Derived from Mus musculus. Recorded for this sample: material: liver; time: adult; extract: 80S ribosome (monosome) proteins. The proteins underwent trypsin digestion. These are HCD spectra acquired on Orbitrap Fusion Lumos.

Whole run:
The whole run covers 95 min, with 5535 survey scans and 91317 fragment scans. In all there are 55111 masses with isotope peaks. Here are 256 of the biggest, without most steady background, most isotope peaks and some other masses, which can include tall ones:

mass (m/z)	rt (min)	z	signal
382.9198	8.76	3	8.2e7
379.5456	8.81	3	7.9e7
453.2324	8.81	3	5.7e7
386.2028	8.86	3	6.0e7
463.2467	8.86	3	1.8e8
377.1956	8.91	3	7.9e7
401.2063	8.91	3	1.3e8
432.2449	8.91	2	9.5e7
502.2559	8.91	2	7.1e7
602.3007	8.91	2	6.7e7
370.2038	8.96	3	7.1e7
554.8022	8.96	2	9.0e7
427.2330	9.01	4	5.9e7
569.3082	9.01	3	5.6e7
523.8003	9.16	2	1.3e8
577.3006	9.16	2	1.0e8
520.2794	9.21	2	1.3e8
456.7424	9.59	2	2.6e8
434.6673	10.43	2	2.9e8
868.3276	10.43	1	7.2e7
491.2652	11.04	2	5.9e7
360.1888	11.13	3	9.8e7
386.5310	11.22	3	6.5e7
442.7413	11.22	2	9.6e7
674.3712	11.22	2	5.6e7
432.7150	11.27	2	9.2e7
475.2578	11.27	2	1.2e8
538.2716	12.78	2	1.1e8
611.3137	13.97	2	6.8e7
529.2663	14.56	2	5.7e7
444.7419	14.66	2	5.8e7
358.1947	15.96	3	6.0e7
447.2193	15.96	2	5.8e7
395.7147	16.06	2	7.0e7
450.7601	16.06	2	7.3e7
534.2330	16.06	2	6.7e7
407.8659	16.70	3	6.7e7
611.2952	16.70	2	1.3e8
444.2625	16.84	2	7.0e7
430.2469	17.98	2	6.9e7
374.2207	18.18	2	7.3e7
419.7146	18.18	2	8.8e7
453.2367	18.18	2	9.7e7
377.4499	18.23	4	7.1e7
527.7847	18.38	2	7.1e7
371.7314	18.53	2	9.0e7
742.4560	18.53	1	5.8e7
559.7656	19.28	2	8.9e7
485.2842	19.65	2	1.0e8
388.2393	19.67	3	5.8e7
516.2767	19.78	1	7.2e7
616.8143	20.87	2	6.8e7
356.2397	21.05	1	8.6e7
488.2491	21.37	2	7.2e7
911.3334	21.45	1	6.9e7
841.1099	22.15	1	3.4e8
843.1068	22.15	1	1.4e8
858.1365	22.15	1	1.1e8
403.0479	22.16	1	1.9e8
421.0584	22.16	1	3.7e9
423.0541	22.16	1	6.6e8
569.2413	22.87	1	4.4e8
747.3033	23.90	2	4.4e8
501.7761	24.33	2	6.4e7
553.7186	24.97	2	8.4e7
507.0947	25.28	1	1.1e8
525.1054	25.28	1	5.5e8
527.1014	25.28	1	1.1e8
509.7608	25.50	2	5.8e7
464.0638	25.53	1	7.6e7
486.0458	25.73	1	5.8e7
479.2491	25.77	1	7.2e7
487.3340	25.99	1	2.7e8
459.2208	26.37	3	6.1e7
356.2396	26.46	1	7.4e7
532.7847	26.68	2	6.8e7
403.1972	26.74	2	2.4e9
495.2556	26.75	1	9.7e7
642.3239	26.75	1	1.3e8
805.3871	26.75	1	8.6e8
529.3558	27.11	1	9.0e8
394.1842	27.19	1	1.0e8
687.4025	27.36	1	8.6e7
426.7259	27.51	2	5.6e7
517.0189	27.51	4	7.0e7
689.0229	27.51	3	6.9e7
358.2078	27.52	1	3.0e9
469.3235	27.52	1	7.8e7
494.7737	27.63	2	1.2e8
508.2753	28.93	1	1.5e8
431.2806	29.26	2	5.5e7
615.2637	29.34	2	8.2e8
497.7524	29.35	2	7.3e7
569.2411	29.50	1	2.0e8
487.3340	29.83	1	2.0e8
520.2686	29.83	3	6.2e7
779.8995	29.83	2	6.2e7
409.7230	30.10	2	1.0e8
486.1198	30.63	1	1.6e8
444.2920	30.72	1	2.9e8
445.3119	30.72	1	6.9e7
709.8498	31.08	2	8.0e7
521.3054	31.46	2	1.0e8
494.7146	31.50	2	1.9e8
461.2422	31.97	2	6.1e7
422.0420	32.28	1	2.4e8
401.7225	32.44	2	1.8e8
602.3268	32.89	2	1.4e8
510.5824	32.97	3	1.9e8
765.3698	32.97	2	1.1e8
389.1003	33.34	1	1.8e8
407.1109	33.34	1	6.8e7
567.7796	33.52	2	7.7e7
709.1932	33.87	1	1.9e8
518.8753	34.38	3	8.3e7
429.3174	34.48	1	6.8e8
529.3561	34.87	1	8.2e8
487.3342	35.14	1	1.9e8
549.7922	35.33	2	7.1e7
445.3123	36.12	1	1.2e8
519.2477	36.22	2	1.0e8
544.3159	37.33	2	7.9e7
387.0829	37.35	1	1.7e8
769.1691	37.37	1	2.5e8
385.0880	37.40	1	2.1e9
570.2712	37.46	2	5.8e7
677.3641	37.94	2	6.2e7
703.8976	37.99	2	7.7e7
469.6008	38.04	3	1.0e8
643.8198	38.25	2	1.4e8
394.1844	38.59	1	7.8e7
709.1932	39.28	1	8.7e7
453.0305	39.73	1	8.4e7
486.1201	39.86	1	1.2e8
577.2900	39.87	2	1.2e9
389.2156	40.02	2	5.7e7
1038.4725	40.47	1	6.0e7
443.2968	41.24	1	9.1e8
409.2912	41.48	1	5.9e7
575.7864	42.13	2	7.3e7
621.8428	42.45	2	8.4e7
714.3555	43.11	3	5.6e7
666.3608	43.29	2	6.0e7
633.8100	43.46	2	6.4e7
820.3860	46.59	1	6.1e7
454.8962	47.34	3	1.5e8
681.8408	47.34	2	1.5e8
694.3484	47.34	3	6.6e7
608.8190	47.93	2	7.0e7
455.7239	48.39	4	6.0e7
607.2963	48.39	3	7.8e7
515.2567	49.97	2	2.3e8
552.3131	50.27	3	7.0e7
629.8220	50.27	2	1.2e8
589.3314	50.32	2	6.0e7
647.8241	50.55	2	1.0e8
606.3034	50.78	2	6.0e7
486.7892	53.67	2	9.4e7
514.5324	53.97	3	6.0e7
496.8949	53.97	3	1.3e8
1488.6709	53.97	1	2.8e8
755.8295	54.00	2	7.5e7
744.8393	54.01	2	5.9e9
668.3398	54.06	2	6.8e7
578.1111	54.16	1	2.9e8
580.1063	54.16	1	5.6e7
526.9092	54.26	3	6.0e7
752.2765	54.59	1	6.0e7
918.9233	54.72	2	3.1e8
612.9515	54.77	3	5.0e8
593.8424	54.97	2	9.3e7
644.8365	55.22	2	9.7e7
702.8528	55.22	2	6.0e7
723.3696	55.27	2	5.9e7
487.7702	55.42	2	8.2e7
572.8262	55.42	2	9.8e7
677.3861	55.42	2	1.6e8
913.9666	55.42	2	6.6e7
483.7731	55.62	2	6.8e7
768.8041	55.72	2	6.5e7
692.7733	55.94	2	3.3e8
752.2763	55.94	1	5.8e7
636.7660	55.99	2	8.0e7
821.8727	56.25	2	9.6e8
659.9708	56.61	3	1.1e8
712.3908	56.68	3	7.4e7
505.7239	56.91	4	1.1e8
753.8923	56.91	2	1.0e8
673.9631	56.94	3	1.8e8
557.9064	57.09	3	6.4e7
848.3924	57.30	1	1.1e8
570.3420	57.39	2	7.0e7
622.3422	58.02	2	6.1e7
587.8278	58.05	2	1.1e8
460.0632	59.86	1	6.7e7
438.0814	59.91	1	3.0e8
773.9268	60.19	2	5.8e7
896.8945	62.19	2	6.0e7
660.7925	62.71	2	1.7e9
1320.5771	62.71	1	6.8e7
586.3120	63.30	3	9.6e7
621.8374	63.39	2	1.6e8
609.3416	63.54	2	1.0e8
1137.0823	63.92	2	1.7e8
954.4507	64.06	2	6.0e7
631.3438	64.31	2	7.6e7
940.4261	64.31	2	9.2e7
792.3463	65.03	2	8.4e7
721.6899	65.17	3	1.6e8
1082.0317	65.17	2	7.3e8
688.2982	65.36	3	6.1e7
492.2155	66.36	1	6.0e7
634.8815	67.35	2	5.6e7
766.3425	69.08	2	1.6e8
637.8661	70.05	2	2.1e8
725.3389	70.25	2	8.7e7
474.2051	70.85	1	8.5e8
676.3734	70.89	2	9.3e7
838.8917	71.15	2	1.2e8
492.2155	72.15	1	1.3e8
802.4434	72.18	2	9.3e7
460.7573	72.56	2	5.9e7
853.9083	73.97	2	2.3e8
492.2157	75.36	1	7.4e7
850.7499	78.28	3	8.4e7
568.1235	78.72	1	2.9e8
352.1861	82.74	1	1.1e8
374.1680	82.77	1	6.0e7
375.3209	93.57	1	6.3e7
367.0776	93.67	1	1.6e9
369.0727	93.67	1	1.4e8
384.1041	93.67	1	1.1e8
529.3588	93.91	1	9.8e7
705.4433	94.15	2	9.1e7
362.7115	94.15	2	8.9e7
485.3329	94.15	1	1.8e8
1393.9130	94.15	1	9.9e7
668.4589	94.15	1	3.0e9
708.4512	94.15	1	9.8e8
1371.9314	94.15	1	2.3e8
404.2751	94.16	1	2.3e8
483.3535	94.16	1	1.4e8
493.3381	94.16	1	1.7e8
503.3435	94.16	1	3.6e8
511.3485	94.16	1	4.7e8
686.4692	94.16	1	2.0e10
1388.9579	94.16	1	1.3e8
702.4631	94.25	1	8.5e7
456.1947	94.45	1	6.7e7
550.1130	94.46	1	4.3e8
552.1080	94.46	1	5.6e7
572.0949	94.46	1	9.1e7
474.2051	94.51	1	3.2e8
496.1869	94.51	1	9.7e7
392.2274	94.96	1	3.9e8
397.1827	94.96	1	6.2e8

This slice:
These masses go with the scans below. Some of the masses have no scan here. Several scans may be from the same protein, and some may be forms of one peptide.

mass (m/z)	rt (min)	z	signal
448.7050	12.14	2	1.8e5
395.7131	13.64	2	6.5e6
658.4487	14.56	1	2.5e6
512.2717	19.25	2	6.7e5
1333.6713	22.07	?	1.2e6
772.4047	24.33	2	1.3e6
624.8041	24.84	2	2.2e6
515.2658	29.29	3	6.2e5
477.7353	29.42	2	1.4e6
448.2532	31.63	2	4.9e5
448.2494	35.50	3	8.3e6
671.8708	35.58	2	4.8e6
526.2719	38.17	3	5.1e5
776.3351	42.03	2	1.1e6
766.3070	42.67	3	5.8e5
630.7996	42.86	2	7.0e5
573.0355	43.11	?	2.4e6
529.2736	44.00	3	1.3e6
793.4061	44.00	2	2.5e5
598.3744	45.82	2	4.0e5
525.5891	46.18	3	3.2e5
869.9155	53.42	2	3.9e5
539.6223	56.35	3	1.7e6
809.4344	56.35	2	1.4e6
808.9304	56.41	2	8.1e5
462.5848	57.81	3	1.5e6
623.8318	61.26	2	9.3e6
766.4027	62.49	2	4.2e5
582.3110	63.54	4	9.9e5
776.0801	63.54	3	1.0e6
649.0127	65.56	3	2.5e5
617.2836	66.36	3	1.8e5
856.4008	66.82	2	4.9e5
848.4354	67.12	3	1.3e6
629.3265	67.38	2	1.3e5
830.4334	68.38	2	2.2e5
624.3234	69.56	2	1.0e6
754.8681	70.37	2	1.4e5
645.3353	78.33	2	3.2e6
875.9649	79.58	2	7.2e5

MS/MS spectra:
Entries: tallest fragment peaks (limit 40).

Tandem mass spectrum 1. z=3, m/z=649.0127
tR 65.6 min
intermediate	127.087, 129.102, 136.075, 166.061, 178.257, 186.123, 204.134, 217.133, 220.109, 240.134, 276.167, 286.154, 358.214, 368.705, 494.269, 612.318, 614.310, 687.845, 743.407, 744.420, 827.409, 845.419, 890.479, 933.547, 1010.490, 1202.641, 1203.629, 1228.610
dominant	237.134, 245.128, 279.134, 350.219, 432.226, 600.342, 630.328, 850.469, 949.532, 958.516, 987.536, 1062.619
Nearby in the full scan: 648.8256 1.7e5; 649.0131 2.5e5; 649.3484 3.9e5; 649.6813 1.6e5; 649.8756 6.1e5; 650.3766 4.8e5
Peak labels: y2 +GK = 204.134 | y4 +PM = 432.226 | y6 +PT = 630.328 | y7 +L = 743.407 | y8 +F = 890.479 | y9 +P = 987.536 | y9++ = 494.269 | b7 = 845.419 | y1-H2O = 129.102 | y2-H2O = 186.123 | y6-H2O = 612.318 | b7-H2O = 827.409 | int. LPF = 358.214
Shortlist:
* KLVEQC[+57.0215]SLPFLPTPMGK [fairly confident]
Source protein: 2-hydroxyacyl-CoA lyase 1 (Hacl1, Q9QXE0)
Probable co-eluting peptide: VHLVGIDIFTGK (2+, m/z 649.88): b2 = 237.134 | b3 = 350.219 | y8 = 850.469 | y9 = 949.532 | y10 = 1062.619

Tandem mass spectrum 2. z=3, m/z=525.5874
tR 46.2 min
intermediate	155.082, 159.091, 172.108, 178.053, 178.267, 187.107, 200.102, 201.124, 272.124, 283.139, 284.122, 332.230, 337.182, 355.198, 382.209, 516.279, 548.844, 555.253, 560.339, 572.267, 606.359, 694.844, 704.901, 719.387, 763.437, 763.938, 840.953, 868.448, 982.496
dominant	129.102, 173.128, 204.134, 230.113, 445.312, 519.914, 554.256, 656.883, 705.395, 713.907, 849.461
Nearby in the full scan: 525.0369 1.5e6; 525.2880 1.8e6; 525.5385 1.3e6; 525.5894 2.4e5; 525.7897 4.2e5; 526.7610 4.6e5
Peak labels: y11++ = 694.844 | p-NH3+++ = 519.914 | imm W = 159.091
Shortlist:
* WC[+57.0215]LHSIC[+57.0215]SDLKR [tentative]
Source protein: Group XIIB secretory phospholipase A2-like protein (Pla2g12b, Q99P27), if the peptide is right

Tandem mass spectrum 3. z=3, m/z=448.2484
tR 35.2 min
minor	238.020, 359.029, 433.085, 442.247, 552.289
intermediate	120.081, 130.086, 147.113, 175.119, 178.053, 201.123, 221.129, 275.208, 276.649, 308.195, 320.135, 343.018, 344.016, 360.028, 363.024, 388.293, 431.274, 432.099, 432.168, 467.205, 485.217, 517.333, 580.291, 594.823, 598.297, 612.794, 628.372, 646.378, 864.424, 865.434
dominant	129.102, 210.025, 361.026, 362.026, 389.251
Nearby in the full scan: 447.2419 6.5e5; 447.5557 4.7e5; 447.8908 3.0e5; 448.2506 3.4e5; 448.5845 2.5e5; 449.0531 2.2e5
Peak labels: y1 +K = 147.113 | y2 +K = 275.208 | y3 +L = 388.293 | y4 +E = 517.333 | y5 +E = 646.378 | b4 = 485.217 | b5 +L = 598.297 | y1-H2O = 129.102 | y1-NH3 = 130.086 | y5-H2O = 628.372 | b3-H2O = 320.135 | b4-H2O = 467.205 | b5-H2O = 580.291 | p-H2O+++ = 442.247 | imm F = 120.081
Shortlist:
* EAHFLVEELKK [confident]
Source protein: Cytochrome P450 2E1 (Cyp2e1, Q05421)

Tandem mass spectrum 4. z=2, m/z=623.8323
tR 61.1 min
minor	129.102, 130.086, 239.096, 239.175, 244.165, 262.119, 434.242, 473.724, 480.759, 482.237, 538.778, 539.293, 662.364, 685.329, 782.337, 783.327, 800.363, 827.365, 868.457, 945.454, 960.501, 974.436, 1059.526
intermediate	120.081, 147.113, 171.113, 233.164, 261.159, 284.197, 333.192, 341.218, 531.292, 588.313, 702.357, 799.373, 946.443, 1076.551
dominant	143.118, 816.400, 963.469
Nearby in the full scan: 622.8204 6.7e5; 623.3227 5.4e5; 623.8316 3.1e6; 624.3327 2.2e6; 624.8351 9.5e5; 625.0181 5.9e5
Peak labels: y1 +K = 147.113 | y2 +W = 333.192 | y3 +T = 434.242 | y4 +P = 531.292 | y5 +G = 588.313 | y6 +N = 702.357 | y7 +N = 816.400 | y8 +F = 963.469 | y8++ = 482.237 | y9 +I = 1076.551 | y9++ = 538.778 | b2 +GI = 171.113 | b3 +I = 284.197 | y1-H2O = 129.102 | y1-NH3 = 130.086 | y6-NH3 = 685.329 | y7-NH3 = 799.373 | y8-H2O = 945.454 | y8-NH3 = 946.443 | y8-NH3++ = 473.724 | y9-NH3 = 1059.526 | a2 = 143.118 | int. IF-CO = 233.164 | int. IF = 261.159 | int. FN = 262.119 | imm F = 120.081
Shortlist:
* GIIFNNGPTWK [confident]
Source protein: Cytochrome P450 2E1 (Cyp2e1, Q05421)

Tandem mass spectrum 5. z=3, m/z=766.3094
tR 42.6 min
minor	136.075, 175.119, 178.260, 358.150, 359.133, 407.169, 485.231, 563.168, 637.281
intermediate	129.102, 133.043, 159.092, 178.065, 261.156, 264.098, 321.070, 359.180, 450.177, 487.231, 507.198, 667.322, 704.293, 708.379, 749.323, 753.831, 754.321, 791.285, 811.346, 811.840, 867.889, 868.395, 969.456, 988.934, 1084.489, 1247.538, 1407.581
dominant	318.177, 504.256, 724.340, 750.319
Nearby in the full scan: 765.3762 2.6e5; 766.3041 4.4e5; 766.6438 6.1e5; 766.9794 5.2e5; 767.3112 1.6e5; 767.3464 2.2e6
Peak labels: y1 +R = 175.119 | y6 = 708.379 | y7 +C[+57.0215] = 868.395 | y8 +T = 969.456 | y8++ = 485.231 | y9 +D = 1084.489 | y10 +Y = 1247.538 | y11 +C[+57.0215] = 1407.581 | y11++ = 704.293 | y12++ +V = 753.831 | y13++ +D = 811.346 | y14++ +L = 867.889 | y16++ +NQ = 988.934 | b2 +C[+57.0215]C[+57.0215] = 321.070 | b4 +NQ = 563.168 | b6 +LD = 791.285 | a1 = 133.043 | imm Y = 136.075
Shortlist:
* C[+57.0215]C[+57.0215]NQLDVC[+57.0215]YDTC[+57.0215]GANKYR [confident]
Source protein: Group XIIB secretory phospholipase A2-like protein (Pla2g12b, Q99P27)

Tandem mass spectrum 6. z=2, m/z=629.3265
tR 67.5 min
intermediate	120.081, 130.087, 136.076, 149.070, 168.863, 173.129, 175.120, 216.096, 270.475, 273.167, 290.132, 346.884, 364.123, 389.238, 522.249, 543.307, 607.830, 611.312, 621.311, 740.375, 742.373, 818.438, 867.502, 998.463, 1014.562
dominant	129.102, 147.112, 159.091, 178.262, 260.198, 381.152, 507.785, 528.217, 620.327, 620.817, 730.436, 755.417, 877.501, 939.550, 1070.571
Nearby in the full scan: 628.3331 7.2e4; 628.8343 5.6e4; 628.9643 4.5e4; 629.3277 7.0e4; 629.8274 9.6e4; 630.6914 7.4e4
Peak labels: y1 +K = 147.112 | y2 +L = 260.198 | y3 +E = 389.238 | y6 +LVE = 730.436 | y7 +F = 877.501 | y8 +H = 1014.562 | y8++ = 507.785 | y9++ +A = 543.307 | b3 +[+43.0058]-EAH = 381.152 | b4 +F = 528.217 | b6 +LV = 740.375 | b8 +EE = 998.463 | y1-H2O = 129.102 | y1-NH3 = 130.087 | a2 = 216.096 | p-H2O++ = 620.327 | p-NH3++ = 620.817 | imm F = 120.081
Shortlist:
* [+43.0058]-EAHFLVEELK [fairly confident]
Source protein: Cytochrome P450 2E1 (Cyp2e1, Q05421)

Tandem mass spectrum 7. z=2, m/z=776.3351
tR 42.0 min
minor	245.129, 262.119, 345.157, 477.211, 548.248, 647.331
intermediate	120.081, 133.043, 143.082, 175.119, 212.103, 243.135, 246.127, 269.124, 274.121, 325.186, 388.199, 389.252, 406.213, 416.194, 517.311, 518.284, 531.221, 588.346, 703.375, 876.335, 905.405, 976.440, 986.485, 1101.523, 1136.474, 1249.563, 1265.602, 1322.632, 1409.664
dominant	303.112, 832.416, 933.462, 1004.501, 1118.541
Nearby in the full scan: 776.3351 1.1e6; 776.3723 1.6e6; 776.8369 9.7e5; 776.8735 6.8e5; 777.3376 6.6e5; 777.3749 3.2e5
Peak labels: y4 = 518.284 | y5 +E = 647.331 | y7 +EE = 905.405 | y8 +A = 976.440 | y9 +C[+57.0215] = 1136.474 | y10 +I = 1249.563 | b2 +AA = 143.082 | b3 +C[+57.0215] = 303.112 | b4 +I = 416.194 | y2-H2O = 243.135 | a4 = 388.199 | int. AC[+57.0215]I = 345.157 | imm C(cam) = 133.043
Shortlist:
* AAC[+57.0215]IC[+57.0215]AEEEKEEL [confident]
Source protein: Group XIIB secretory phospholipase A2-like protein (Pla2g12b, Q99P27)

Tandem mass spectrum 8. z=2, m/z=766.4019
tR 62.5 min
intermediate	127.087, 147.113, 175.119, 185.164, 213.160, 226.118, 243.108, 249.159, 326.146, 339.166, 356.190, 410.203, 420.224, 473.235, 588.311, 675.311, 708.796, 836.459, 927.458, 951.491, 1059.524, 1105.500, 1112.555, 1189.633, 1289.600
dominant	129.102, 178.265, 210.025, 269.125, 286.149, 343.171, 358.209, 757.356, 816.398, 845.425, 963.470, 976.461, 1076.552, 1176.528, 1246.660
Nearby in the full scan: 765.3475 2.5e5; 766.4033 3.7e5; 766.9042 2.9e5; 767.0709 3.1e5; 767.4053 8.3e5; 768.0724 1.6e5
Relative to scan 4, the neutral mass is about 285.14 Da heavier. Shared peaks include that scan's y1, y5, y7, y8 and y9.
Peak labels: y1 +K = 147.113 | y5 = 588.311 | y7 +NN = 816.398 | y8 +F = 963.470 | y9 +I = 1076.552 | y10 +I = 1189.633 | y11 +G = 1246.660 | b2 +NK[+43.0058] = 286.149 | b3 +G = 343.171 | y1-H2O = 129.102 | y8-H2O++ = 473.235 | y9-NH3 = 1059.524 | b2-NH3 = 269.125 | b3-NH3 = 326.146 | b8-NH3 = 927.458
Shortlist:
* NK[+43.0058]GIIFNNGPTWK [fairly confident]
Source protein: Cytochrome P450 2E1 (Cyp2e1, Q05421)

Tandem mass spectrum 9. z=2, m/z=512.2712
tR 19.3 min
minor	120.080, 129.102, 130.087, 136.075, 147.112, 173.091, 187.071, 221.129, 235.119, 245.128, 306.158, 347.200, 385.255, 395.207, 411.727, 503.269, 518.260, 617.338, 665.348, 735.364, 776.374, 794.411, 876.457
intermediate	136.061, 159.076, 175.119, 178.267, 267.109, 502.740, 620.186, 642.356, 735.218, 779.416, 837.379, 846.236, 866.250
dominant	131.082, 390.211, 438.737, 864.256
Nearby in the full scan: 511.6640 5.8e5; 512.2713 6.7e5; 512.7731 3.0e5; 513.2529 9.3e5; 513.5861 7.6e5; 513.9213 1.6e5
Peak labels: y1 +R = 175.119 | y3 +PL = 385.255 | y5 +EQ = 642.356 | y6 +H = 779.416 | y6++ = 390.211 | y7++ +P = 438.737 | b2 +FP = 245.128 | p-H2O++ = 503.269 | int. PH = 235.119 | int. HE = 267.109 | imm F = 120.080
Shortlist:
* FPHEQPLR [confident]
Source protein: Large ribosomal subunit protein mL38 (Mrpl38, Q8K2M0)

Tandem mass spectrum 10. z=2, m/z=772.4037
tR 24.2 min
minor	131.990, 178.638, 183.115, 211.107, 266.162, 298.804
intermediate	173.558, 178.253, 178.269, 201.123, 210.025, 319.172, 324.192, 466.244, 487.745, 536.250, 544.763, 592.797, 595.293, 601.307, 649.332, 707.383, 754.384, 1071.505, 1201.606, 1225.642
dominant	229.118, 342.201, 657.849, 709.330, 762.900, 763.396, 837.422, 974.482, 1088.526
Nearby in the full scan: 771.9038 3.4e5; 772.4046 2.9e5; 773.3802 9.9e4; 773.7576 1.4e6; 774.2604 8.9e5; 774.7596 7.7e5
Peak labels: y3 +SGR = 319.172 | y4 +F = 466.244 | y6 +NE = 709.330 | y7 +K = 837.422 | y8 +H = 974.482 | y8++ = 487.745 | y9 +N = 1088.526 | y9++ = 544.763 | y10 +L = 1201.606 | y10++ = 601.307 | y11++ +L = 657.849 | y12++ +V = 707.383 | b2 +EV = 229.118 | b3 +L = 342.201 | y9-NH3 = 1071.505 | y9-NH3++ = 536.250 | y10-NH3++ = 592.797 | y11-NH3++ = 649.332 | b2-H2O = 211.107 | b3-H2O = 324.192 | a2 = 201.123 | p-H2O++ = 762.900 | p-NH3++ = 763.396 | int. HK = 266.162
Shortlist:
* EVLLNHKNEFSGR with an M+1 precursor [confident]
Source protein: Cytochrome P450 2E1 (Cyp2e1, Q05421)

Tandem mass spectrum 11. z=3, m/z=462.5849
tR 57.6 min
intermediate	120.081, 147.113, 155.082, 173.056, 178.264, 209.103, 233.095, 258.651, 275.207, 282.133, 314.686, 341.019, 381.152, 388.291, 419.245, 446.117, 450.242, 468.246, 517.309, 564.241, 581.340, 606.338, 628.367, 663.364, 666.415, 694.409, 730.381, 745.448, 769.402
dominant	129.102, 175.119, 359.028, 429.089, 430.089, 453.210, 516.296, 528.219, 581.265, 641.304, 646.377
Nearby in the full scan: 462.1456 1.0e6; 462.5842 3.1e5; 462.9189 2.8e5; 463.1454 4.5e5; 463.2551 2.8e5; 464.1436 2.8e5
Relative to scan 3, this peptide measures about 43.01 Da heavier. Recurring here: that scan's y1, y2, y3 and y5. Moved by the same mass: scan 3's b4 to 528.219, b5 to 641.304.
Peak labels: y1 +K = 147.113 | y2 +K = 275.207 | y3 +L = 388.291 | y5 +EE = 646.377 | y6 +V = 745.448 | b1 +[+43.0058]-E = 173.056 | b3 +AH = 381.152 | b4 +F = 528.219 | b5 +L = 641.304 | y1-H2O = 129.102 | y5-H2O = 628.367 | y5-H2O++ = 314.686 | imm F = 120.081
Shortlist:
* [+43.0058]-EAHFLVEELKK [fairly confident]
Source protein: Cytochrome P450 2E1 (Cyp2e1, Q05421)

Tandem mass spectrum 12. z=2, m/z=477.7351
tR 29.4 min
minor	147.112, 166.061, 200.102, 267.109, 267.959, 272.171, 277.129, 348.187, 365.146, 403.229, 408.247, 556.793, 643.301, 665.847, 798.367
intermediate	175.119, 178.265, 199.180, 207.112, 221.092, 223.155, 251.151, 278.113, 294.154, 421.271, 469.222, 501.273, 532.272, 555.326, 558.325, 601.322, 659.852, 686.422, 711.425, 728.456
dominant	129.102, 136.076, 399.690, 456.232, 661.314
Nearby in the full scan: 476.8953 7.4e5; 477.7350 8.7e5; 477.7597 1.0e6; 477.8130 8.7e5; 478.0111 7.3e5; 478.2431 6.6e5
Peak labels: y1 +R = 175.119 | y3 +ID = 403.229 | y4 +E = 532.272 | y5 +E = 661.314 | y6 +H = 798.367 | y6++ = 399.690 | b2 +[+43.0058]-LH = 294.154 | y5-H2O = 643.301 | a1 = 129.102 | p-NH3++ = 469.222 | int. HE = 267.109
Shortlist:
* [+43.0058]-LHEEIDR [fairly confident]
Source protein: Cytochrome P450 2E1 (Cyp2e1, Q05421)

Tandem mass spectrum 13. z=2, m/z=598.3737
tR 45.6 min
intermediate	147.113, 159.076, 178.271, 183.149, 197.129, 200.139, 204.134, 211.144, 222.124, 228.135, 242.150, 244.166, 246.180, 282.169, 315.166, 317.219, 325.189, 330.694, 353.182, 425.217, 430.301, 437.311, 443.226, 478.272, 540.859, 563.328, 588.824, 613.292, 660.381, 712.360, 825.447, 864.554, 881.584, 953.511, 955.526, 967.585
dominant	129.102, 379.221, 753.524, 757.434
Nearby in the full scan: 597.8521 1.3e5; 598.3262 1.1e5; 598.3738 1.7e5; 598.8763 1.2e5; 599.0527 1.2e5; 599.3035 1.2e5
Peak labels: y1 +K = 147.113 | y2 +G = 204.134 | y3 +I = 317.219 | y4 +I = 430.301 | y7 +PLL = 753.524 | y8 +Q = 881.584 | y10++ +AK = 540.859 | b3 +DAK = 315.166 | b4 +Q = 443.226 | y1-H2O = 129.102 | y8-NH3 = 864.554 | b4-H2O = 425.217 | a2 = 159.076 | int. PLLI = 437.311
Shortlist:
* DAKQPLLIIGK [confident]
Source protein: 2-hydroxyacyl-CoA lyase 1 (Hacl1, Q9QXE0)

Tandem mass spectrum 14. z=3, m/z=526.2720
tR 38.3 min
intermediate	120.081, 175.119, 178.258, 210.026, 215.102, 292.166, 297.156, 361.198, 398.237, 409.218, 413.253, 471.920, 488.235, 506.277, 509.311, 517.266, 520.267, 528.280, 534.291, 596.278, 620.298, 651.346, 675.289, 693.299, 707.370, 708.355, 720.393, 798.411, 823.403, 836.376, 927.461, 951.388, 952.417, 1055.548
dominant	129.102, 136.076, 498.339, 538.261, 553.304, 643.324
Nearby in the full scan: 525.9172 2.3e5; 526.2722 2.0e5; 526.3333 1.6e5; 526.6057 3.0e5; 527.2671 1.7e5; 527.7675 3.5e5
Peak labels: y1 +R = 175.119 | y3 +YA = 409.218 | y4 +E = 538.261 | y5 +L = 651.346 | y6 +F = 798.411 | y7 +E = 927.461 | y8 +K = 1055.548 | y8++ = 528.280 | y10++ +TE = 643.324 | y11++ +K = 707.370 | b2 +YK = 292.166 | int. TEKE = 488.235 | imm F = 120.081 | imm Y = 136.076
Shortlist:
* YKTEKEFLEYAR [confident]
Source protein: Large ribosomal subunit protein mL45 (Mrpl45, Q9D0Q7)

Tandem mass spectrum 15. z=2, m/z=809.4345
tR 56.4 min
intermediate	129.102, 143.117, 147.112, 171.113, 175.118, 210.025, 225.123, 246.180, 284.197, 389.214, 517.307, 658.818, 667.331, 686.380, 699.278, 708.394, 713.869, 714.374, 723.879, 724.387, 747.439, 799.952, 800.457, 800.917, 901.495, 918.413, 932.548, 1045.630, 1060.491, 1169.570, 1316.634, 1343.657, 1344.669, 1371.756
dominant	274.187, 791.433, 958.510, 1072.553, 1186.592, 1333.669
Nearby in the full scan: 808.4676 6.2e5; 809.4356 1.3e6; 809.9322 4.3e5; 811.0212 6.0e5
Peak labels: y1 +R = 175.118 | y2 +V = 274.187 | y3 +D = 389.214 | y4 +K = 517.307 | y7 +PTW = 901.495 | y8 +G = 958.510 | y9 +N = 1072.553 | y10 +N = 1186.592 | y11 +F = 1333.669 | y11++ = 667.331 | y12++ +I = 723.879 | b2 +GI = 171.113 | b3 +I = 284.197 | b12 = 1343.657 | y10-NH3 = 1169.570 | y11-NH3 = 1316.634 | y11-NH3++ = 658.818 | a2 = 143.117 | y12++ 13C = 724.387 | b12 13C = 1344.669
Shortlist:
* GIIFNNGPTWKDVR with an M+1 precursor [confident]
Source protein: Cytochrome P450 2E1 (Cyp2e1, Q05421)

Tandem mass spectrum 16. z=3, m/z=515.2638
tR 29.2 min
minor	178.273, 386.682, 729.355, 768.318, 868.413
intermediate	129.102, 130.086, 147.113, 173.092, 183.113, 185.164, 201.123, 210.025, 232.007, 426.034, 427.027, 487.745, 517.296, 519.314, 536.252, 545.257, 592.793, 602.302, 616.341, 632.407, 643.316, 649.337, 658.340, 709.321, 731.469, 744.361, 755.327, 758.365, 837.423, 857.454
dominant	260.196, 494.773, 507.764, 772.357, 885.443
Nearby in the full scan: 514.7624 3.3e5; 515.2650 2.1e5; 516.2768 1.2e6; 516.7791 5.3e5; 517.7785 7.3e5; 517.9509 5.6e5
Peak labels: y6 = 709.321 | y7 +K = 837.423 | y8++ +H = 487.745 | y9++ +N[+0.9840] = 545.257 | y11++ +LL = 658.340 | y9-H2O++ = 536.252 | y10-H2O++ = 592.793 | y11-H2O++ = 649.337 | a2 = 201.123
Shortlist:
* EVLLN[+0.9840]HKNEFSGR [leaning]
Source protein: Cytochrome P450 2E1 (Cyp2e1, Q05421), if the peptide is right

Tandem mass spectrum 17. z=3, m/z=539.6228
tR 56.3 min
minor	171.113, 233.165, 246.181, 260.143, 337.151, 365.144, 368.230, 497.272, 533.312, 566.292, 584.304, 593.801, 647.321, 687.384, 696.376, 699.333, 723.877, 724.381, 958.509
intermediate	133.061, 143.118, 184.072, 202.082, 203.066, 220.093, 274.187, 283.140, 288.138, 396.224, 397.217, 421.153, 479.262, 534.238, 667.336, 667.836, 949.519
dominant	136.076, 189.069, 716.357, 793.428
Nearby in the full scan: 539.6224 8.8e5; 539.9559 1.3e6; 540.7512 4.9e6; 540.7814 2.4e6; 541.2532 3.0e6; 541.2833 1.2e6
Compared with scan 4, this peptide measures about 370.20 Da heavier. Recurring here: that scan's b2. Shifted by that mass, divided by the ion's charge: scan 4's y5 to 958.509 (y8 here), y8++ to 667.336 (y11++ here), y9++ to 723.877 (y12++ here).
Peak labels: y2 +VR = 274.187 | y8 = 958.509 | y10++ +NN = 593.801 | y11++ +F = 667.336 | y12++ +I = 723.877 | b2 +GI = 171.113 | a2 = 143.118 | y11++ 13C = 667.836 | y12++ 13C = 724.381
Shortlist:
* GIIFNNGPTWKDVR [fairly confident]
Source protein: Cytochrome P450 2E1 (Cyp2e1, Q05421)

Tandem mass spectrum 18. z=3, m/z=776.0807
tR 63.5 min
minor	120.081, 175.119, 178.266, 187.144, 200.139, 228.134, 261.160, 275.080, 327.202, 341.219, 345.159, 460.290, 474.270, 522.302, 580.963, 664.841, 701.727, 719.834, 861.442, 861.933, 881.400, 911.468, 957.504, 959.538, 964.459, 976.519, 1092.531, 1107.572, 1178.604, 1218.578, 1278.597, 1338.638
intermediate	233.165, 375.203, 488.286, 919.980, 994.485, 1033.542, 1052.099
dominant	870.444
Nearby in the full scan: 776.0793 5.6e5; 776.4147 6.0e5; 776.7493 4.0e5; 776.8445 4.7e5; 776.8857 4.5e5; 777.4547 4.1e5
Peak labels: y1 +R = 175.119 | y4 +TVF = 522.302 | y11++ = 664.841 | y15++ = 870.444 | y16++ +V = 919.980 | y17++ +L = 976.519 | y18++ +N = 1033.542 | b2 +FI = 261.160 | b3 +N = 375.203 | b4 +L = 488.286 | y15-H2O++ = 861.442 | y15-NH3++ = 861.933 | y16-NH3++ = 911.468 | a2 = 233.165 | a4 = 460.290 | int. IN-CO = 200.139 | int. IN = 228.134 | int. NLV = 327.202 | int. INL = 341.219 | imm F = 120.081
Shortlist:
* FINLVPSNLPHEATRDTVFR [fairly confident]
Source protein: Cytochrome P450 2E1 (Cyp2e1, Q05421)

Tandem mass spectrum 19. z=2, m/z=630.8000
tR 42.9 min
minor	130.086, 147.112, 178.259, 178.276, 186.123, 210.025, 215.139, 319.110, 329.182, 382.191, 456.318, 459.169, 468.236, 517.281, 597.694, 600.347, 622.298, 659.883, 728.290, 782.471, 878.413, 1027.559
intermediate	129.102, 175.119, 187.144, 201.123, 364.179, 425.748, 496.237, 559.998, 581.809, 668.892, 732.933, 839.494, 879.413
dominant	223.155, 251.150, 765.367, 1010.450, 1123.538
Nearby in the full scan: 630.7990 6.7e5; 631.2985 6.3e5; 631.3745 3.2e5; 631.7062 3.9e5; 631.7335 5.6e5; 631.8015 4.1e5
Peak labels: y1 +R = 175.119 | y6 = 765.367 | y7 +N = 879.413 | y8 +M = 1010.450 | y9 +L = 1123.538 | b2 +HL = 251.150 | b3 +M = 382.191 | b4 +N = 496.237 | b3-H2O = 364.179 | a2 = 223.155 | a4 = 468.236
Shortlist:
* HLMNPYGSWR [confident]
Source protein: Large ribosomal subunit protein mL45 (Mrpl45, Q9D0Q7)

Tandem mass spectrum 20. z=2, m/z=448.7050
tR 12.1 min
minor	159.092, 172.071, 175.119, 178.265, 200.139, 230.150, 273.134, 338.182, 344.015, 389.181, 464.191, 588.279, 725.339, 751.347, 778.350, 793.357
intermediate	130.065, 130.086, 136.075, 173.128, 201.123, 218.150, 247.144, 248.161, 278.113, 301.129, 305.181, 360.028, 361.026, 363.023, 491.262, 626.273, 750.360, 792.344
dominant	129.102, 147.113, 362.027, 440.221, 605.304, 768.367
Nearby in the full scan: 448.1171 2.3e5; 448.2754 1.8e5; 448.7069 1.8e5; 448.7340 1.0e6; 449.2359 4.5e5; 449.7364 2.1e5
Peak labels: y1 +R = 175.119 | y2 +Y = 338.182 | y4 +C[+57.0215]Q = 626.273 | y5 +V = 725.339 | b2 +NG = 172.071 | imm Y = 136.075
Shortlist:
* NGVC[+57.0215]QYR [fairly confident]
Source protein: Group XIIB secretory phospholipase A2-like protein (Pla2g12b, Q99P27)
Probable co-eluting peptide: KYNWSAK (2+, m/z 448.73): y1 = 147.113 | y2 = 218.150 | y3 = 305.181 | y4 = 491.262 | y5 = 605.304 | b6 = 750.360 | y6 = 768.367

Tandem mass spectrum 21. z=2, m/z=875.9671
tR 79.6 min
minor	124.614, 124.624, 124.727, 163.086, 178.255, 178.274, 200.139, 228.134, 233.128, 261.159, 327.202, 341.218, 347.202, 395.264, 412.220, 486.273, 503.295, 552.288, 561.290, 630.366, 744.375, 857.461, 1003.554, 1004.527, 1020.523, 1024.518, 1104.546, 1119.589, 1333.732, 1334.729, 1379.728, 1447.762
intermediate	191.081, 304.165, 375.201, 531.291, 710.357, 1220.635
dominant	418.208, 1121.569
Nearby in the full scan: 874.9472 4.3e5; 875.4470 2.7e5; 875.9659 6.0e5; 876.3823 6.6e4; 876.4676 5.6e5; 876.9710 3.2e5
Peak labels: y3 +ATR = 347.202 | y6 +PHE = 710.357 | y7++ +L = 412.220 | y9 +SN = 1024.518 | y10 +P = 1121.569 | y10++ = 561.290 | y11 +V = 1220.635 | y12 +L = 1333.732 | y13 +N = 1447.762 | b1 +[+43.0058]-F = 191.081 | b2 +I = 304.165 | b3 +N = 418.208 | b4 +L = 531.291 | b5 +V = 630.366 | y10-NH3 = 1104.546 | y10-H2O++ = 552.288 | a1 = 163.086 | a4 = 503.295 | int. IN-CO = 200.139 | int. IN = 228.134 | int. NLV = 327.202 | int. INL = 341.218 | y12 13C = 1334.729
Shortlist:
* [+43.0058]-FINLVPSNLPHEATR [fairly confident]
Source protein: Cytochrome P450 2E1 (Cyp2e1, Q05421)

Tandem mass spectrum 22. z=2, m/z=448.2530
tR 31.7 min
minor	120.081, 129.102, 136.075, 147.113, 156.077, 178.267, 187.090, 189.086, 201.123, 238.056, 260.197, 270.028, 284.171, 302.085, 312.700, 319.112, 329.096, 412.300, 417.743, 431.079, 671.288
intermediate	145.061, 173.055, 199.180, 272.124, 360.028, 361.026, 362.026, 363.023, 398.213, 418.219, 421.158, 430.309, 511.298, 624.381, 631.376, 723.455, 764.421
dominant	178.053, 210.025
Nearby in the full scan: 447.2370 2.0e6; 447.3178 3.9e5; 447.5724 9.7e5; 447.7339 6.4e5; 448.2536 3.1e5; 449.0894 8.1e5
Peak labels: y1 +K = 147.113 | y2 +H = 284.171 | y3 +N = 398.213 | y4 +L = 511.298 | y5 +L = 624.381 | y6 +V = 723.455 | b1 +[+43.0058]-E = 173.055 | b2 +V = 272.124 | y1-H2O = 129.102 | a1 = 145.061
Shortlist:
* [+43.0058]-EVLLNHK [fairly confident]
Source protein: Cytochrome P450 2E1 (Cyp2e1, Q05421)

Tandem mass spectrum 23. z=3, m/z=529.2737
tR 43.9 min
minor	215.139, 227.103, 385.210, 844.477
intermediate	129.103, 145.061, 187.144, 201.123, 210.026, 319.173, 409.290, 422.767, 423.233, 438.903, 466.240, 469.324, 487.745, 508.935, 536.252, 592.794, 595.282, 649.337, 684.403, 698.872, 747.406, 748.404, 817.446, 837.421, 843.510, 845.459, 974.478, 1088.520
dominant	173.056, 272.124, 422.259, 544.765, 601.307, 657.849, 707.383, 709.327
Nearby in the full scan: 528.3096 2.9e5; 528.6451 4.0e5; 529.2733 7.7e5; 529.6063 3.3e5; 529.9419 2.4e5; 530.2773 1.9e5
Compared with scan 22, the neutral mass is about 690.31 Da heavier. Recurring here: that scan's b1 and b2. Shifted by that mass: that scan's y1 to 837.421 (y7 here), y2 to 974.478 (y8 here), y3 to 1088.520 (y9 here).
Peak labels: y3 +SGR = 319.173 | y4 +F = 466.240 | y5 +E = 595.282 | y6 +N = 709.327 | y7 +K = 837.421 | y8 +H = 974.478 | y8++ = 487.745 | y9 +N = 1088.520 | y9++ = 544.765 | y10++ +L = 601.307 | y11++ +L = 657.849 | y11+++ = 438.903 | y12++ +V = 707.383 | b1 +[+43.0058]-E = 173.056 | b2 +V = 272.124 | b3 +L = 385.210 | y9-NH3++ = 536.252 | y10-NH3++ = 592.794 | y11-NH3++ = 649.337 | y12-NH3++ = 698.872 | a1 = 145.061
Shortlist:
* [+43.0058]-EVLLNHKNEFSGR [fairly confident]
Source protein: Cytochrome P450 2E1 (Cyp2e1, Q05421)

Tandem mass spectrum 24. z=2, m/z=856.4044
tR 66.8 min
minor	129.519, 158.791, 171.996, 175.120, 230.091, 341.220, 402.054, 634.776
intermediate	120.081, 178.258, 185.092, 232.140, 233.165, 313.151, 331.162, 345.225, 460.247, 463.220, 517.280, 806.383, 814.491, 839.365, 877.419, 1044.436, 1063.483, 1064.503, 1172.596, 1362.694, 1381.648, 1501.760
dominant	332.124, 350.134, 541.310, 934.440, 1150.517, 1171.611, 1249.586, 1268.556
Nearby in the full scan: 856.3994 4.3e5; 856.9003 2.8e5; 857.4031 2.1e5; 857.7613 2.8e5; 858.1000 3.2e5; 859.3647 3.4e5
Peak labels: y1 +R = 175.120 | y2 +G = 232.140 | y3 +I = 345.225 | y4 +D = 460.247 | y7 +NTM = 806.383 | y8 +A = 877.419 | y9 +G = 934.440 | y10 +E = 1063.483 | y11 +S = 1150.517 | y12 +V = 1249.586 | b3 +DSF = 350.134 | b4 +I = 463.220 | b3-H2O = 332.124 | imm F = 120.081
Shortlist:
* DSFIVSEGANTMDIGR [fairly confident]
Source protein: 2-hydroxyacyl-CoA lyase 1 (Hacl1, Q9QXE0)

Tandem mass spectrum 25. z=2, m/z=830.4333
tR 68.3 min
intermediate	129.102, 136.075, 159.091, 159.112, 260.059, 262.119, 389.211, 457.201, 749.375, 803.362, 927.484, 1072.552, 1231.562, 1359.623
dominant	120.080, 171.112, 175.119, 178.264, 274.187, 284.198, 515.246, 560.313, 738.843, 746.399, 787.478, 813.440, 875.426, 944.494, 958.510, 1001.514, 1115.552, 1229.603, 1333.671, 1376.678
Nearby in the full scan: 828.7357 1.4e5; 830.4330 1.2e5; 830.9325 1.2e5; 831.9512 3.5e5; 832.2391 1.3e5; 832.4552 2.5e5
Against scan 17, the neutral mass is about 43.01 Da heavier. Shared peaks include that scan's b2 and y2. Moved by the same mass: scan 17's y8 to 1001.514.
Peak labels: y1 +R = 175.119 | y2 +V = 274.187 | y3 +D = 389.211 | y4 +K[+43.0058] = 560.313 | y5 +W = 746.399 | y7 +PT = 944.494 | y8 +G = 1001.514 | y9 +N = 1115.552 | y10 +N = 1229.603 | y11 +F = 1376.678 | b2 +GI = 171.112 | b3 +I = 284.198 | b8 = 813.440 | y7-NH3 = 927.484 | y11-NH3 = 1359.623 | int. FN = 262.119 | imm F = 120.080 | imm W = 159.091
Shortlist:
* GIIFNNGPTWK[+43.0058]DVR [fairly confident]
Source protein: Cytochrome P450 2E1 (Cyp2e1, Q05421)

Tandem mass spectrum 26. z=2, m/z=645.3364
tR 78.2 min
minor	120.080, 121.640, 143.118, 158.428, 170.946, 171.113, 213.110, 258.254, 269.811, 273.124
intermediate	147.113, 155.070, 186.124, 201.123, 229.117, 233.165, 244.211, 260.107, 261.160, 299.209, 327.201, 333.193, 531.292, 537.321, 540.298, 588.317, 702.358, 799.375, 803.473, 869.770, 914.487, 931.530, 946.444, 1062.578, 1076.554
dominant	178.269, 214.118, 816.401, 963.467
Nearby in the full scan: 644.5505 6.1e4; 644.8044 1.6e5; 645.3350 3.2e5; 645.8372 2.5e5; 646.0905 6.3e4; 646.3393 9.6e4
Relative to scan 4, the neutral mass is about 43.01 Da heavier. Shared peaks include that scan's y1, y2, y4, y7, y8 and y9. Shifted by that mass: that scan's b2 to 214.118, b3 to 327.201.
Peak labels: y1 +K = 147.113 | y2 +W = 333.193 | y4 +PT = 531.292 | y7 +NNG = 816.401 | y8 +F = 963.467 | y9 +I = 1076.554 | b2 +[+43.0058]-GI = 214.118 | b3 +I = 327.201 | b5 +FN = 588.317 | b6 +N = 702.358 | y7-NH3 = 799.375 | y8-NH3 = 946.444 | a2 = 186.124 | a3 = 299.209 | int. IF-CO = 233.165 | int. IF = 261.160 | imm F = 120.080
Shortlist:
* [+43.0058]-GIIFNNGPTWK [fairly confident]
Source protein: Cytochrome P450 2E1 (Cyp2e1, Q05421)

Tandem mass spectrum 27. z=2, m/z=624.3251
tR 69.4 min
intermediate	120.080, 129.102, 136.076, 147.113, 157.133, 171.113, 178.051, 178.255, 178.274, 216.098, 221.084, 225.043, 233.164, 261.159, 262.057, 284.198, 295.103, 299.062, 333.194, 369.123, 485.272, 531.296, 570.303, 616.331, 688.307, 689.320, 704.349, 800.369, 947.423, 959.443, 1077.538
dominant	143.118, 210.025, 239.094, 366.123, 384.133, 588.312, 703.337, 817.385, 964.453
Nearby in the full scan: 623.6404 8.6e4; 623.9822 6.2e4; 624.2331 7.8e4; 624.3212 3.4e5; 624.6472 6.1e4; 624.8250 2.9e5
Relative to scan 4, this peptide measures about 0.99 Da heavier. The peaks in common include scan 4's b2, b3, y1, y2, y4 and y5. Moved by the same mass: that scan's y6 to 703.337, y7 to 817.385, y8 to 964.453, y9 to 1077.538.
Peak labels: y1 +K = 147.113 | y2 +W = 333.194 | y4 +PT = 531.296 | y5 +G = 588.312 | y6 +N[+0.9840] = 703.337 | y7 +N = 817.385 | y8 +F = 964.453 | y9 +I = 1077.538 | b2 +GI = 171.113 | b3 +I = 284.198 | y1-H2O = 129.102 | y5-H2O = 570.303 | y7-NH3 = 800.369 | y8-NH3 = 947.423 | a2 = 143.118 | int. IF-CO = 233.164 | int. IF = 261.159 | imm F = 120.080
Shortlist:
* GIIFNN[+0.9840]GPTWK [confident]
Source protein: Cytochrome P450 2E1 (Cyp2e1, Q05421)

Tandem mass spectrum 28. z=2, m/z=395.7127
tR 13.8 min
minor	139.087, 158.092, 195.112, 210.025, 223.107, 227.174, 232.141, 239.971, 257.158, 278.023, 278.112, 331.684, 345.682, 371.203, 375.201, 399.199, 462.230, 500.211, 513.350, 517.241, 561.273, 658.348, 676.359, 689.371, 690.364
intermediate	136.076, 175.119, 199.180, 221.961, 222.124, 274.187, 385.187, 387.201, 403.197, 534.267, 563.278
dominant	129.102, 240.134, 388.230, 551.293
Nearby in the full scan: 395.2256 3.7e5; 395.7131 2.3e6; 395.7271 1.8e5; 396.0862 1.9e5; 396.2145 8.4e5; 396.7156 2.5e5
Peak labels: y1 +R = 175.119 | y4 +DFP = 534.267 | b3 +KAG = 257.158 | y1-NH3 = 158.092 | y4-NH3 = 517.241 | b3-NH3 = 240.134 | p-NH3++ = 387.201
Shortlist:
* KAGDFPR [doubtful]
Source protein: Bis(5'-adenosyl)-triphosphatase (Fhit, O89106), if the peptide is right

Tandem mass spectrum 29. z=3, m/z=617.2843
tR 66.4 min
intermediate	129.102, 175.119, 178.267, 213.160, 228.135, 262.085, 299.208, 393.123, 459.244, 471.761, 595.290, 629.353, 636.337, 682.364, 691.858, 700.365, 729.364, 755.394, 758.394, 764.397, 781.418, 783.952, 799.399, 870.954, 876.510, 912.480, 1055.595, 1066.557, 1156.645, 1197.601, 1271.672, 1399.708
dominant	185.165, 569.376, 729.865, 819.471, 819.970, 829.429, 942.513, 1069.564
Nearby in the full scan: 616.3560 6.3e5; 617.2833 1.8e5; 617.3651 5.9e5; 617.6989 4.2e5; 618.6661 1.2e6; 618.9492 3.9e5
Peak labels: y1 +R = 175.119 | y5 = 682.364 | y9 = 1066.557 | y10 +M = 1197.601 | y12++ +PY = 729.364 | b2 +M[+15.9949]N = 262.085 | b3 +M = 393.123 | y6-NH3 = 764.397 | y12++ 13C = 729.865
Shortlist:
* M[+15.9949]NMPYMDAVVHEIQR [fairly confident]
* MNM[+15.9949]PYMDAVVHEIQR [doubtful]
The peaks do not settle the modification site.
Source protein: Cytochrome P450 2E1 (Cyp2e1, Q05421)

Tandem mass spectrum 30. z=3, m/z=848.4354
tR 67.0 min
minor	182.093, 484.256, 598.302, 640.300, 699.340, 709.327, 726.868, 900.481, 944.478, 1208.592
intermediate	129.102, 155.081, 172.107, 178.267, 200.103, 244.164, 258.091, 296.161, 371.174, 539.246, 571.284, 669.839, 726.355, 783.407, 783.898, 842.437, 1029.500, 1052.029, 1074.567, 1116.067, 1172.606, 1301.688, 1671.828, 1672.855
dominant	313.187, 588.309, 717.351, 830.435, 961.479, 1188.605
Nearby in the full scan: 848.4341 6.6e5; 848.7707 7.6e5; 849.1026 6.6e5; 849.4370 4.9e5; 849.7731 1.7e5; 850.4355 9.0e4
Peak labels: y5 = 588.309 | y6 +E = 717.351 | y7 +I = 830.435 | y8 +M = 961.479 | y9 +I = 1074.567 | y10 +N = 1188.605 | y11 +L = 1301.688 | y15++ = 900.481 | y18++ +DTS = 1052.029 | y19++ +Q = 1116.067 | y20++ +L = 1172.606 | b2 +QA = 200.103 | b3 +L = 313.187 | y5-NH3 = 571.284 | y6-H2O = 699.340 | b2-H2O = 182.093 | b3-NH3 = 296.161 | b5-NH3 = 539.246 | b6-NH3 = 640.300 | b12-NH3++ = 669.839 | b13-NH3++ = 726.868 | b14-NH3++ = 783.407 | a2 = 172.107 | p-H2O+++ = 842.437 | int. PC[+57.0215] = 258.091 | int. PC[+57.0215]L = 371.174 | int. PC[+57.0215]LL = 484.256 | int. PC[+57.0215]LLN = 598.302
Shortlist:
* QALQDTSKPC[+57.0215]LLNIMIEPQSTR [confident]
Source protein: 2-hydroxyacyl-CoA lyase 1 (Hacl1, Q9QXE0)

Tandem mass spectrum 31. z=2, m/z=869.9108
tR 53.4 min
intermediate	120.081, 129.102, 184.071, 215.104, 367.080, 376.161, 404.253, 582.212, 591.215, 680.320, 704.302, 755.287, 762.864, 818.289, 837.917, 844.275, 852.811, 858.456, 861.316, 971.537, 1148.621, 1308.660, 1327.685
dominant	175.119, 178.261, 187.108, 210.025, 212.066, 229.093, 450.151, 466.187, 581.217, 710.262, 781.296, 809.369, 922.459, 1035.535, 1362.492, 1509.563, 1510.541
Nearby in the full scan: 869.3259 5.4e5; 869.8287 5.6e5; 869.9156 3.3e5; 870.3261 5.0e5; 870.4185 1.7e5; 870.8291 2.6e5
Peak labels: y3 +KEK = 404.253 | y5 +M[+15.9949]E = 680.320 | y6 +E = 809.369 | y7 +I = 922.459 | y8 +L = 1035.535 | y9 +L = 1148.621 | y10 +C[+57.0215] = 1308.660 | y12++ +TD = 762.864 | b2 +DV = 215.104 | b5 +TDC[+57.0215] = 591.215 | b6 +L = 704.302 | y1-H2O = 129.102 | y7-CH4SO = 858.456 | a2 = 187.108 | p-CH4SO++ = 837.917
Shortlist:
* DVTDC[+57.0215]LLIEM[+15.9949]EKEK [confident]
Source protein: Cytochrome P450 2E1 (Cyp2e1, Q05421)

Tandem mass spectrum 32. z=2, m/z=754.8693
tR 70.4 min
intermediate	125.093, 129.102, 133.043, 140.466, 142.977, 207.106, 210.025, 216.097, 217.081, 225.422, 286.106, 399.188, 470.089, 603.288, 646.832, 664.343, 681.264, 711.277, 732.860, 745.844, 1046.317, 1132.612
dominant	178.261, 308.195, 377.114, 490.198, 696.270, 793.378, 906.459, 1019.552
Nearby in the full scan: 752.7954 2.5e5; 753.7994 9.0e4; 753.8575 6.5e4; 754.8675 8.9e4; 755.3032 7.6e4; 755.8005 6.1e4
Peak labels: y5 = 664.343 | y6 +E = 793.378 | y7 +I = 906.459 | y8 +L = 1019.552 | y9 +L = 1132.612 | y10++ +C[+57.0215] = 646.832 | b2 +TD = 217.081 | b3 +C[+57.0215] = 377.114 | b4 +L = 490.198 | b5 +L = 603.288 | y1-H2O = 129.102 | imm C(cam) = 133.043
Shortlist:
* TDC[+57.0215]LLIEMEKEK [confident]
Source protein: Cytochrome P450 2E1 (Cyp2e1, Q05421)

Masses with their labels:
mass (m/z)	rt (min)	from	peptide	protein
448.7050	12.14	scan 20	NGVC[+57.0215]QYR	Pla2g12b
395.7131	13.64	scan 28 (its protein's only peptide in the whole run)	KAGDFPR (only a guess)	Fhit, if the peptide is right (rests on one peptide)
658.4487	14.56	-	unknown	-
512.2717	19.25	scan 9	FPHEQPLR	Mrpl38
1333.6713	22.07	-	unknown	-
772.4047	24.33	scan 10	EVLLNHKNEFSGR with an M+1 precursor	Cyp2e1
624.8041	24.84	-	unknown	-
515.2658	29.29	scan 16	EVLLN[+0.9840]HKNEFSGR (uncertain)	Cyp2e1, if the peptide is right
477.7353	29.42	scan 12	[+43.0058]-LHEEIDR	Cyp2e1
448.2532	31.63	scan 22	[+43.0058]-EVLLNHK	Cyp2e1
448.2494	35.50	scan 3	EAHFLVEELKK	Cyp2e1
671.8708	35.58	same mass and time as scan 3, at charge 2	EAHFLVEELKK	Cyp2e1
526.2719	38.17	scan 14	YKTEKEFLEYAR	Mrpl45
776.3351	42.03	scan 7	AAC[+57.0215]IC[+57.0215]AEEEKEEL	Pla2g12b
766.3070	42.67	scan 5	C[+57.0215]C[+57.0215]NQLDVC[+57.0215]YDTC[+57.0215]GANKYR	Pla2g12b
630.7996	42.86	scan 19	HLMNPYGSWR	Mrpl45
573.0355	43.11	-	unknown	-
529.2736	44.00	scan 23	[+43.0058]-EVLLNHKNEFSGR	Cyp2e1
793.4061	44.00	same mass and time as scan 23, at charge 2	[+43.0058]-EVLLNHKNEFSGR	Cyp2e1
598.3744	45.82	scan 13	DAKQPLLIIGK	Hacl1
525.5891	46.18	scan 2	WC[+57.0215]LHSIC[+57.0215]SDLKR (uncertain)	Pla2g12b, if the peptide is right
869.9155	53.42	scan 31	DVTDC[+57.0215]LLIEM[+15.9949]EKEK	Cyp2e1
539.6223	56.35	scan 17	GIIFNNGPTWKDVR	Cyp2e1
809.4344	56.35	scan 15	GIIFNNGPTWKDVR with an M+1 precursor	Cyp2e1
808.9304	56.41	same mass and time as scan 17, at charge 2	GIIFNNGPTWKDVR	Cyp2e1
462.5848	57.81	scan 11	[+43.0058]-EAHFLVEELKK	Cyp2e1
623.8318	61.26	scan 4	GIIFNNGPTWK	Cyp2e1
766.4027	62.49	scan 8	NK[+43.0058]GIIFNNGPTWK	Cyp2e1
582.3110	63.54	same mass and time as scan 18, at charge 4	FINLVPSNLPHEATRDTVFR	Cyp2e1
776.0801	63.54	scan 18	FINLVPSNLPHEATRDTVFR	Cyp2e1
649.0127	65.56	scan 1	KLVEQC[+57.0215]SLPFLPTPMGK	Hacl1
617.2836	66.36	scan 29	M[+15.9949]NMPYMDAVVHEIQR (site uncertain)	Cyp2e1
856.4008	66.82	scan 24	DSFIVSEGANTMDIGR	Hacl1
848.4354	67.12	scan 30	QALQDTSKPC[+57.0215]LLNIMIEPQSTR	Hacl1
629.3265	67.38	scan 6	[+43.0058]-EAHFLVEELK	Cyp2e1
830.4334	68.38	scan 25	GIIFNNGPTWK[+43.0058]DVR	Cyp2e1
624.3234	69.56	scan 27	GIIFNN[+0.9840]GPTWK	Cyp2e1
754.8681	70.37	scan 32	TDC[+57.0215]LLIEMEKEK	Cyp2e1
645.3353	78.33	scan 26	[+43.0058]-GIIFNNGPTWK	Cyp2e1
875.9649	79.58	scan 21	[+43.0058]-FINLVPSNLPHEATR	Cyp2e1

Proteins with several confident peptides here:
- Scans 1, 13, 24 and 30: 4 peptides of 2-hydroxyacyl-CoA lyase 1 (Hacl1, Q9QXE0). These scans cover residues 215-225, 238-254, 394-409 and 547-568 of its 581 residues.
- Scans 3, 4, 6, 8, 10, 11, 12, 15, 17, 18, 21, 22, 23, 25, 26, 27, 29, 31 and 32: 13 peptides of Cytochrome P450 2E1 (Cyp2e1, Q05421). These scans cover residues 88-100, 111-126, 150-160, 264-277, 325-331 and 345-379 of its 493 residues. Scan 16 may belong here too.
- Scans 5, 7 and 20: 3 peptides of Group XIIB secretory phospholipase A2-like protein (Pla2g12b, Q99P27). These scans cover residues 61-67, 111-128 and 183-195 of its 195 residues. Scan 2 may belong here too.
- Scans 14 and 19: 2 peptides of Large ribosomal subunit protein mL45 (Mrpl45, Q9D0Q7). These scans cover residues 50-61 and 251-260 of its 306 residues.